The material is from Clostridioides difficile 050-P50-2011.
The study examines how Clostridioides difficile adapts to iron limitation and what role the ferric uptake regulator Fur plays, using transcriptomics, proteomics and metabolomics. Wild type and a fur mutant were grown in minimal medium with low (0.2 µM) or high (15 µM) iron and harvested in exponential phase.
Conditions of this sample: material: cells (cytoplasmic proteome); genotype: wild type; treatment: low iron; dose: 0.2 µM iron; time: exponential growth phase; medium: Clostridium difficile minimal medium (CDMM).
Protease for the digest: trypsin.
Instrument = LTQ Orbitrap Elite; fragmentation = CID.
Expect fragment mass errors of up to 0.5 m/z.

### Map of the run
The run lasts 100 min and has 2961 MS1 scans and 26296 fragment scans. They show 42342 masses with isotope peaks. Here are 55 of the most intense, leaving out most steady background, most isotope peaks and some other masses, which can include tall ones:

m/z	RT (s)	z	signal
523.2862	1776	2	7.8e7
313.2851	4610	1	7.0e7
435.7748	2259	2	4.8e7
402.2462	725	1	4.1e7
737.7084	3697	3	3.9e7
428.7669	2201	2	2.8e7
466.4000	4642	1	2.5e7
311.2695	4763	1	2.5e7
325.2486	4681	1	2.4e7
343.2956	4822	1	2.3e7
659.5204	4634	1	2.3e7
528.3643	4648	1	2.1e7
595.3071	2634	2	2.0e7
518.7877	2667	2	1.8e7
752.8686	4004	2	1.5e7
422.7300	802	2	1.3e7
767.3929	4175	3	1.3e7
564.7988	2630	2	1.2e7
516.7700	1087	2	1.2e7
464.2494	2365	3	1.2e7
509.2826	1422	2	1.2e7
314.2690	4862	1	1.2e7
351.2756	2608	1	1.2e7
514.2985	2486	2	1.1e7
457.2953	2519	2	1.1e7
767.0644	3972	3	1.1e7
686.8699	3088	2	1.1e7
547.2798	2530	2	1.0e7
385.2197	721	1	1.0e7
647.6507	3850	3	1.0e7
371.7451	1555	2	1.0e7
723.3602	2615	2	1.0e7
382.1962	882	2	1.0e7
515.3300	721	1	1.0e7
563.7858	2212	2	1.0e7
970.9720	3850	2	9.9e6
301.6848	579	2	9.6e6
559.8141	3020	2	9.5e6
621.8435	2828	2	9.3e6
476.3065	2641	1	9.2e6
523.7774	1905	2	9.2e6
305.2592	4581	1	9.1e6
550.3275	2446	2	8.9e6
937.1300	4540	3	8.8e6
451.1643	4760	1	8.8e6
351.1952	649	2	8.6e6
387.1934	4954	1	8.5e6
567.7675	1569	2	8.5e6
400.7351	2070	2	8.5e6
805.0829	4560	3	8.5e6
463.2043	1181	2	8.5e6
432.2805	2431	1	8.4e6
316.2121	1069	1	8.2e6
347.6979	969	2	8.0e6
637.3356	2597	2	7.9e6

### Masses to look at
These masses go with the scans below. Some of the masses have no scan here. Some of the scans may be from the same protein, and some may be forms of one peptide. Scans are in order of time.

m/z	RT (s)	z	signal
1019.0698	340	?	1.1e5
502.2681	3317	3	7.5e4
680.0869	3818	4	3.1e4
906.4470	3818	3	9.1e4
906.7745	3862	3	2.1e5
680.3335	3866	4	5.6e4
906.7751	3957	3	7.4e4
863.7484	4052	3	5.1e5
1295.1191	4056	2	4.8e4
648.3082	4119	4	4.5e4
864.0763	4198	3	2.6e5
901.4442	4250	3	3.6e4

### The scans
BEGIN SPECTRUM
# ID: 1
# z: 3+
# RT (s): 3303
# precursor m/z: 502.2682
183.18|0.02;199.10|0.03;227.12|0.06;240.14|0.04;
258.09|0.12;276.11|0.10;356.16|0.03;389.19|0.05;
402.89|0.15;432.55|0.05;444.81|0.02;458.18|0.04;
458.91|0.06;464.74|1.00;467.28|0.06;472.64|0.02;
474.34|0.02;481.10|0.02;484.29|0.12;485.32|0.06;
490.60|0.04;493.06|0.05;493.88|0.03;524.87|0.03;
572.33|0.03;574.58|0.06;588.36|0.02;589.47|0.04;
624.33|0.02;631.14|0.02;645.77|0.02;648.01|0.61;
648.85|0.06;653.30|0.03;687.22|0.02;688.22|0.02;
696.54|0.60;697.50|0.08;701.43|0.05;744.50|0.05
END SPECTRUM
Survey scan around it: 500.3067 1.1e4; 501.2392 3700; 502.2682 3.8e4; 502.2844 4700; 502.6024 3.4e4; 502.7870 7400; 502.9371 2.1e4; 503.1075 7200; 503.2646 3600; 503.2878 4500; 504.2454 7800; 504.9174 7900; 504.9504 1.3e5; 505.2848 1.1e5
Peak assignments:
- y(12)³⁺, 464.74
- y(11)²⁺, 648.01
- y(12)²⁺, 696.54
- y(7)²⁺, 402.89
- y(2)-H2O, 258.09
- y(2), 276.11
- y(8)²⁺, 467.28
- b(6), 701.43
- y(3), 389.19
- y(5), 589.47
- y(9)²⁺, 524.87
- a(2), 183.18
Possible identities:
1) LPFVDESKEAIEK - 0.99

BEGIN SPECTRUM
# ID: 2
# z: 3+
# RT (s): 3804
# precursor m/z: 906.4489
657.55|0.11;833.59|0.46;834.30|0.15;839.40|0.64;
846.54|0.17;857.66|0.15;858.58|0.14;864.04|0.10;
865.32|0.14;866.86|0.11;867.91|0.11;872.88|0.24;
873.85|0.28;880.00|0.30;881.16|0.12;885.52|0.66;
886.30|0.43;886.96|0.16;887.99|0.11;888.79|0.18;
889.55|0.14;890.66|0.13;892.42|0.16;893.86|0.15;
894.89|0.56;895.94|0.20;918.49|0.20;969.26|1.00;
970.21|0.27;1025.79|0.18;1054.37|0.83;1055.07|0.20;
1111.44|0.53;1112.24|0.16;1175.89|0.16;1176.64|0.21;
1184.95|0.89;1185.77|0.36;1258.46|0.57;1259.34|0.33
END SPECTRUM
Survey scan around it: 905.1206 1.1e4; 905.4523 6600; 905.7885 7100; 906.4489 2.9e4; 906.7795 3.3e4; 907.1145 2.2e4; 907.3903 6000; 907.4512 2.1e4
Peak assignments:
- y(18)²⁺, 969.26
- y(22)²⁺, 1184.95
- y(20)²⁺, 1054.37
- y(23)³⁺, 839.40
- y(23)²⁺, 1258.46
- y(21)²⁺, 1111.44
- y(24)³⁺, 872.88
- y(17)²⁺, 918.49
- y(19)²⁺, 1025.79
- y(15)²⁺, 846.54
- y(8), 857.66
- b(8)-NH3, 865.32
- y(12)²⁺, 657.55
Possible identities:
1) TTM(+15.99)FNGLTGSSQYVGNWPGVTVEKK - 0.90

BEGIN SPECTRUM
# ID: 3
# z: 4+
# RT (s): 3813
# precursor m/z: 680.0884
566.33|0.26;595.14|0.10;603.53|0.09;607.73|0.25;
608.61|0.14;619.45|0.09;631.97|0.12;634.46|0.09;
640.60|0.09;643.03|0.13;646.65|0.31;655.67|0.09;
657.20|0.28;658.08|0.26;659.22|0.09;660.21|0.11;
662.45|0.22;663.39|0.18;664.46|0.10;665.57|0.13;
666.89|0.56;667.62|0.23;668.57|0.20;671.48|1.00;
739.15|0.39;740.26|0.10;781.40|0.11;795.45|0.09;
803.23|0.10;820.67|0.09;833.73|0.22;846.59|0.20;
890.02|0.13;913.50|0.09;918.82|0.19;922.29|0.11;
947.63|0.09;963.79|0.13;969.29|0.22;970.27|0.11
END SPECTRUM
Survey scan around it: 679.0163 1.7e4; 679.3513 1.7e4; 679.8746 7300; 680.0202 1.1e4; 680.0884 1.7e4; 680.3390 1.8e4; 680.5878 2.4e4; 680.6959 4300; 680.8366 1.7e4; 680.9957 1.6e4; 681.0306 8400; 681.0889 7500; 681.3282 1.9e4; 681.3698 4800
Peak assignments:
- y(13)²⁺, 739.15
- y(18)³⁺, 646.65
- y(18)²⁺, 969.29
- y(15)²⁺, 846.59
- y(16)²⁺, 890.02
- b(7), 781.40
- y(14)²⁺, 803.23
Possible identities:
1) TTM(+15.99)FNGLTGSSQYVGNWPGVTVEKK - 0.90

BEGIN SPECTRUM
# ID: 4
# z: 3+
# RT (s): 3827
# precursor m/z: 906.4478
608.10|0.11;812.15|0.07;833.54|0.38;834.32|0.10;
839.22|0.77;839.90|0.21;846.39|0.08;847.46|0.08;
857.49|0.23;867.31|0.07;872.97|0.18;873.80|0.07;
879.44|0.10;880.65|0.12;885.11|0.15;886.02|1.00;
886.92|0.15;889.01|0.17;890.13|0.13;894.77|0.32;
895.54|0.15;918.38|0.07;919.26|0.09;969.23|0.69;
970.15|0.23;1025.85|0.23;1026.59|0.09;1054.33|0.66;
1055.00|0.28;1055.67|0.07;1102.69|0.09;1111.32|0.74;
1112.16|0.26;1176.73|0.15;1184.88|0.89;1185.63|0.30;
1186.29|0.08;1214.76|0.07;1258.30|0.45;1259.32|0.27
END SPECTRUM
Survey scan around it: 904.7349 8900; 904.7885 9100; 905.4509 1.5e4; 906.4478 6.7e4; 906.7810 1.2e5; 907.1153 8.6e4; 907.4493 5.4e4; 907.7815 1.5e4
The same precursor as scan 2 and at about the same time. Shared peaks include scan 2's y(18)²⁺, y(19)²⁺, y(20)²⁺, y(21)²⁺, y(22)²⁺, y(23)²⁺, y(23)³⁺ and y(24)³⁺.
Peak assignments:
- y(22)²⁺, 1184.88
- y(23)³⁺, 839.22
- y(21)²⁺, 1111.32
- y(18)²⁺, 969.23
- y(20)²⁺, 1054.33
- y(23)²⁺, 1258.30
- y(19)²⁺, 1025.85
- y(8), 857.49
- y(24)³⁺, 872.97
- y(11)²⁺, 608.10
- b(10) or y(9)-NH3, 1026.59
- y(15)²⁺, 846.39
- y(11), 1214.76
- y(17)²⁺, 918.38
Possible identities:
1) TTM(+15.99)FNGLTGSSQYVGNWPGVTVEKK - 0.90

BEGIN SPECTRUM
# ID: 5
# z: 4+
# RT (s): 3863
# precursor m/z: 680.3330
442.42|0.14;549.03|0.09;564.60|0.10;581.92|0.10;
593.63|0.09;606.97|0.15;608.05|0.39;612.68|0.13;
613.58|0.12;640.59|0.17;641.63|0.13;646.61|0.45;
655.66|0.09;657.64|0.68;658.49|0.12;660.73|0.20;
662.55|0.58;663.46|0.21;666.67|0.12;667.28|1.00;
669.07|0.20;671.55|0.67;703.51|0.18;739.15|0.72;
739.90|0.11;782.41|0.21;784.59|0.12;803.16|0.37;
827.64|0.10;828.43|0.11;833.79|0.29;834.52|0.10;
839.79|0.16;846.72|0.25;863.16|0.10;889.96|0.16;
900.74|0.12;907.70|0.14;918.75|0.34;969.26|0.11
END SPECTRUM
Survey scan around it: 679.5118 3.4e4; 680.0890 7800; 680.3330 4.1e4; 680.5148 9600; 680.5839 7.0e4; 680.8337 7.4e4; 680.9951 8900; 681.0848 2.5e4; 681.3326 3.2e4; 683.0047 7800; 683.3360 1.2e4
Compared with scan 2, the neutral mass is about 0.98 Da heavier. Shared peaks include scan 2's y(12)²⁺, y(15)²⁺, y(17)²⁺ and y(18)²⁺.
Peak assignments:
- y(13)²⁺, 739.15
- y(12)²⁺, 657.64
- y(18)³⁺, 646.61
- y(11)²⁺, 608.05
- y(14)²⁺, 803.16
- y(17)²⁺, 918.75
- y(15)²⁺, 846.72
- b(7), 782.41
- y(6) or b(13)²⁺, 703.51
- y(16)²⁺, 889.96
- y(18)²⁺, 969.26
Possible identities:
1) TTM(+15.99)FN(+0.98)GLTGSSQYVGNWPGVTVEKK - 0.90

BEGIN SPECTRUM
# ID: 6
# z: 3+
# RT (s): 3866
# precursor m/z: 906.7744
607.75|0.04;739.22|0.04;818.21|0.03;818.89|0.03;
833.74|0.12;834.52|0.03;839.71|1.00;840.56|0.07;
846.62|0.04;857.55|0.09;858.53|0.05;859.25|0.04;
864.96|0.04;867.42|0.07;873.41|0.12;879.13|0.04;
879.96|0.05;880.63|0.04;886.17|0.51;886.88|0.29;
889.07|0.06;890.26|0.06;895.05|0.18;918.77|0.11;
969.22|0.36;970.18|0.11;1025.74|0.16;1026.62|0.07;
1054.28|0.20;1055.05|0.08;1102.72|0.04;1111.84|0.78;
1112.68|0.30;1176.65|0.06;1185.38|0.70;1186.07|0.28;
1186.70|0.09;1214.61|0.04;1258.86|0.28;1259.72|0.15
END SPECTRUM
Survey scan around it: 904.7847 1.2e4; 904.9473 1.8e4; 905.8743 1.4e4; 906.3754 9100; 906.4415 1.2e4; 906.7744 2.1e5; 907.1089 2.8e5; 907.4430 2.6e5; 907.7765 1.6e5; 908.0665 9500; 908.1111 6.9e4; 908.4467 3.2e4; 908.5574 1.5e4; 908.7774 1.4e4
The same neutral mass as scan 5, at another charge and at about the same time. The peaks in common include that scan's y(13)²⁺, y(15)²⁺, y(17)²⁺ and y(18)²⁺.
Peak assignments:
- y(23)³⁺, 839.71
- y(21)²⁺, 1111.84
- y(22)²⁺, 1185.38
- y(18)²⁺, 969.22
- y(23)²⁺, 1258.86
- y(20)²⁺, 1054.28
- y(19)²⁺, 1025.74
- y(24)³⁺, 873.41
- y(17)²⁺, 918.77
- y(8), 857.55
- y(8)+i, 858.53
- y(11), 1214.61
- y(15)²⁺, 846.62
- y(13)²⁺, 739.22
Possible identities:
1) TTM(+15.99)FN(+0.98)GLTGSSQYVGNWPGVTVEKK - 0.80
2) none of these - 0.20

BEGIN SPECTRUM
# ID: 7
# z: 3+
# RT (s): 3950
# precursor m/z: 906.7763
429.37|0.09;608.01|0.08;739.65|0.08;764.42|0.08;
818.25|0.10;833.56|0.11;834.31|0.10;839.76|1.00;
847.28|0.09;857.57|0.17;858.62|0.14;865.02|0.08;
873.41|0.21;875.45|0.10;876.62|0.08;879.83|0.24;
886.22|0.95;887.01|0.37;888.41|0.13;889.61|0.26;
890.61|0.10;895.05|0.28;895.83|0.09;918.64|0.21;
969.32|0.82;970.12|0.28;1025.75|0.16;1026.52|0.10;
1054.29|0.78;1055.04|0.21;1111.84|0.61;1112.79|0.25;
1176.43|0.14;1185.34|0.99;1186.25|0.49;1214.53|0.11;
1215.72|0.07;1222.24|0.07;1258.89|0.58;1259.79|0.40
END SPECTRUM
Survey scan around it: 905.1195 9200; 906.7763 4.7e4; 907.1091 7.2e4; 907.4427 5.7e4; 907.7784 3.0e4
The same neutral mass as scan 5, at another charge. Recurring here: that scan's y(11)²⁺, y(17)²⁺ and y(18)²⁺.
Peak assignments:
- y(23)³⁺, 839.76
- y(22)²⁺, 1185.34
- y(18)²⁺, 969.32
- y(20)²⁺, 1054.29
- y(21)²⁺, 1111.84
- y(23)²⁺, 1258.89
- y(17)²⁺, 918.64
- y(24)³⁺, 873.41
- y(8), 857.57
- y(19)²⁺, 1025.75
- y(11), 1214.53
- y(8)²⁺, 429.37
- y(11)²⁺, 608.01
- b(7)-H2O, 764.42
- y(11)+i, 1215.72
Possible identities:
1) TTM(+15.99)FN(+0.98)GLTGSSQYVGNWPGVTVEKK - 0.65
2) TTM(+15.99)FNGLTGSSQYVGN(+0.98)WPGVTVEKK - 0.10
3) none of these - 0.25
Positional isomers that this scan does not fully resolve.

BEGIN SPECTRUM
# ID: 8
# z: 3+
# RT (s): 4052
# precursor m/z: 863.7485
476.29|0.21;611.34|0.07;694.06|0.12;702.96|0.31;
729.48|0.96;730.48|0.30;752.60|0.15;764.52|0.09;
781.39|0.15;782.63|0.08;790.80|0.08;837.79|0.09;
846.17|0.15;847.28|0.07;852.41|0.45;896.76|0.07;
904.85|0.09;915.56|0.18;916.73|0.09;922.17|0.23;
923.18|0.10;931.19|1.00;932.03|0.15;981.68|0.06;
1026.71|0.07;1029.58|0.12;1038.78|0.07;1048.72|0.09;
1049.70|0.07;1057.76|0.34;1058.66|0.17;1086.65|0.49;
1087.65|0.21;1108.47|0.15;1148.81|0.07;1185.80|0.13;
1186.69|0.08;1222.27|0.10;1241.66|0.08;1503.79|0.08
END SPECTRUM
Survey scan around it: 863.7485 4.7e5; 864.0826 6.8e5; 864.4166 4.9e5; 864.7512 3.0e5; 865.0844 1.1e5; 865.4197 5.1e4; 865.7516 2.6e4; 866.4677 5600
Against scan 4, this peptide measures about 128.10 Da lighter. Shifted by that mass, divided by the ion's charge: scan 4's y(8) to 729.48 (y(7) here), y(11) to 1086.65 (y(10) here), y(18)²⁺ to 904.85 (y(17)²⁺ here).
Peak assignments:
- b(17)²⁺, 931.19
- y(7), 729.48
- y(10), 1086.65
- b(20)²⁺, 1057.76
- b(13)²⁺, 702.96
- y(7)+i, 730.48
- b(17)-H2O²⁺, 922.17
- y(4), 476.29
- y(10)+i, 1087.65
- y(8), 915.56
- b(7), 781.39
- b(21)²⁺, 1108.47
- b(14)²⁺, 752.60
- y(11) or y(22)-NH3²⁺, 1185.80
- y(9), 1029.58
- b(13)-H2O²⁺, 694.06
- b(23)²⁺, 1222.27
- b(20)-H2O²⁺, 1048.72
- b(16)²⁺, 837.79
- y(8)+i, 916.73
- y(17)²⁺, 904.85
- b(14), 1503.79
- b(12), 1241.66
- b(5), 611.34
- b(22)-H2O²⁺, 1148.81
Possible identities:
1) TTM(+15.99)FNGLTGSSQYVGNWPGVTVEK - 0.90

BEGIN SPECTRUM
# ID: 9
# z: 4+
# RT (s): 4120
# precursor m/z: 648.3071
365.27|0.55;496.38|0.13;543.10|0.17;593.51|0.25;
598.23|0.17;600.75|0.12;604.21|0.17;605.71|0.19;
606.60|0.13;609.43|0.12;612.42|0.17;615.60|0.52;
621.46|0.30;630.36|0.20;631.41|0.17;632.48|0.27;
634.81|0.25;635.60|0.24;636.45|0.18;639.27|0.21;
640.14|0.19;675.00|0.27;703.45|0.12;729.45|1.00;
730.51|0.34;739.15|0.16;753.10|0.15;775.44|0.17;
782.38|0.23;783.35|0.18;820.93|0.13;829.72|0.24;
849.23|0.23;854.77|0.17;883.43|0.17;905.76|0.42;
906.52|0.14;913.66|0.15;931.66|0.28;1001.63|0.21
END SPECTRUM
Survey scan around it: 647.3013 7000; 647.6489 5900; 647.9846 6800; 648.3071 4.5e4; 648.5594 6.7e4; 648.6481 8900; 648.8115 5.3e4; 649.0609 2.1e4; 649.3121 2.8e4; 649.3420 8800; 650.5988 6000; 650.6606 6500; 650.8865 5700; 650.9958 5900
Relative to scan 8, the neutral mass is about 0.98 Da heavier. The peaks in common include scan 8's b(13)²⁺, b(17)²⁺ and y(7).
Peak assignments:
- y(7), 729.45
- y(7)²⁺, 365.27
- y(7)+i, 730.51
- b(17)²⁺, 931.66
- y(12)²⁺, 675.00
- y(6), 632.48
- y(11)²⁺, 593.51
- b(7) or y(14)²⁺, 782.38
- b(5), 612.42
- y(16)²⁺, 854.77
- b(8), 883.43
- y(13)²⁺, 739.15
- b(14)²⁺, 753.10
- b(13)²⁺, 703.45
Possible identities:
1) TTM(+15.99)FN(+0.98)GLTGSSQYVGNWPGVTVEK - 0.75
2) none of these - 0.25

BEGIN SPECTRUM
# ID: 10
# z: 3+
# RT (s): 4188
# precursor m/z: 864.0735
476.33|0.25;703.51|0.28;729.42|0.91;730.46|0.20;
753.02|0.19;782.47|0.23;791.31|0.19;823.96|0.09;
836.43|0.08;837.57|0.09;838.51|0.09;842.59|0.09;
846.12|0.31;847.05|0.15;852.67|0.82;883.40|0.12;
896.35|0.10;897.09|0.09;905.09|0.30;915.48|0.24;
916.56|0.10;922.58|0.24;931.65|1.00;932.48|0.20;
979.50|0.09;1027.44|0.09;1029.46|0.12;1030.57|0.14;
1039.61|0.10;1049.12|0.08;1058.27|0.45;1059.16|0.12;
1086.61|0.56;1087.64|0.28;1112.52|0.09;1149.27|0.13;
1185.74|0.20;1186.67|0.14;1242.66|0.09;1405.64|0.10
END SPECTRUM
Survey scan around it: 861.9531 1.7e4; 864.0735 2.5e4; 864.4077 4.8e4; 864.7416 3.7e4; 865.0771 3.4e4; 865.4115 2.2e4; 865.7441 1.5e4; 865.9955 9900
Compared with scan 8, the neutral mass is about 0.97 Da heavier. The peaks in common include scan 8's b(14)²⁺, b(17)²⁺, y(4), y(7), y(8), y(9), y(10) and y(17)²⁺.
Peak assignments:
- b(17)²⁺, 931.65
- y(7), 729.42
- y(10), 1086.61
- b(20)²⁺, 1058.27
- y(17)²⁺, 905.09
- y(10)+i, 1087.64
- b(13)²⁺, 703.51
- y(4), 476.33
- b(17)-H2O²⁺, 922.58
- y(8), 915.48
- y(14)²⁺ or b(7), 782.47
- y(7)+i, 730.46
- y(11), 1185.74
- b(14)²⁺, 753.02
- y(11)+i, 1186.67
- b(22)-H2O²⁺, 1149.27
- b(8), 883.40
- y(9), 1029.46
- y(8)+i, 916.56
- b(13), 1405.64
- b(10), 1027.44
- b(12), 1242.66
- b(20)-H2O²⁺, 1049.12
Possible identities:
1) TTM(+15.99)FN(+0.98)GLTGSSQYVGNWPGVTVEK - 0.80
2) none of these - 0.20

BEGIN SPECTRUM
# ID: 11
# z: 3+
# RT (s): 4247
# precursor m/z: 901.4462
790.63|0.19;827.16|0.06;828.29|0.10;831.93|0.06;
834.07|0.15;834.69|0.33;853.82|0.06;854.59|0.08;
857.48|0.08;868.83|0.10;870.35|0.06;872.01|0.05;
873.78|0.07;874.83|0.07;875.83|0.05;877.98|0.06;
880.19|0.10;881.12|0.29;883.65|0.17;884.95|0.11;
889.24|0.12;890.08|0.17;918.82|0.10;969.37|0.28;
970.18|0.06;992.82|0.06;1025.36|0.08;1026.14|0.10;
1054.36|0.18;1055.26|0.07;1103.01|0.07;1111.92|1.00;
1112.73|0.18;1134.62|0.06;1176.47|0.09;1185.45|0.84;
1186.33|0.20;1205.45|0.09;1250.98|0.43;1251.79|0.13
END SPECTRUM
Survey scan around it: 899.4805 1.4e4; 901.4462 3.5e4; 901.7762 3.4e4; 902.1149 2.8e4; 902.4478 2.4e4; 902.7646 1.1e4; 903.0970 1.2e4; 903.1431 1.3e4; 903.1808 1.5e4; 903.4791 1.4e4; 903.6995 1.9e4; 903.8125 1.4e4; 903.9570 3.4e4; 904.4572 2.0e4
Peak assignments:
- y(21)²⁺, 1111.92
- y(22)²⁺, 1185.45
- y(23)²⁺, 1250.98
- y(16)-H2O²⁺, 881.12
- y(18)²⁺, 969.37
- y(22)³⁺, 790.63
- y(20)²⁺, 1054.36
- y(16)²⁺, 890.08
- y(17)²⁺, 918.82
- y(8), 857.48
Possible identities:
1) TTMFN(+0.98)GLTGSSQYVGNWPGVTVEKK - 0.40
2) TTMFNGLTGSSQYVGN(+0.98)WPGVTVEKK - 0.35
3) TTMFNGLTGSSQ(+0.98)YVGNWPGVTVEKK - 0.10
4) none of these - 0.15
Positional isomers that this scan does not fully resolve.

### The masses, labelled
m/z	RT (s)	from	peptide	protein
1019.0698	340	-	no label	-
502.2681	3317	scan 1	LPFVDESKEAIEK	a variant or close relative of feoB1
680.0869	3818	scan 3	TTM(+15.99)FNGLTGSSQYVGNWPGVTVEKK	feoB1
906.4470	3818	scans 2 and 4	TTM(+15.99)FNGLTGSSQYVGNWPGVTVEKK	feoB1
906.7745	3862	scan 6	TTM(+15.99)FN(+0.98)GLTGSSQYVGNWPGVTVEKK (uncertain)	feoB1, if the peptide is right
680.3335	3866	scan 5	TTM(+15.99)FN(+0.98)GLTGSSQYVGNWPGVTVEKK	feoB1
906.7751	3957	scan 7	TTM(+15.99)FN(+0.98)GLTGSSQYVGNWPGVTVEKK (uncertain)	feoB1, if the peptide is right
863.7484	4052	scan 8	TTM(+15.99)FNGLTGSSQYVGNWPGVTVEK	feoB1
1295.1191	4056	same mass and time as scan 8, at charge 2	TTM(+15.99)FNGLTGSSQYVGNWPGVTVEK	feoB1
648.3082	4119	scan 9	TTM(+15.99)FN(+0.98)GLTGSSQYVGNWPGVTVEK (uncertain)	feoB1, if the peptide is right
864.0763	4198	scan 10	TTM(+15.99)FN(+0.98)GLTGSSQYVGNWPGVTVEK (uncertain)	feoB1, if the peptide is right
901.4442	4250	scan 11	TTMFN(+0.98)GLTGSSQYVGNWPGVTVEKK (site uncertain)	feoB1

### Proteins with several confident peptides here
- Scans 1, 2, 3, 4, 5, 8 and 11: 3 peptides of Ferrous iron transport protein B (feoB1, Q18BZ8) or of its close relatives. Scans 6, 7, 9 and 10 may belong here too.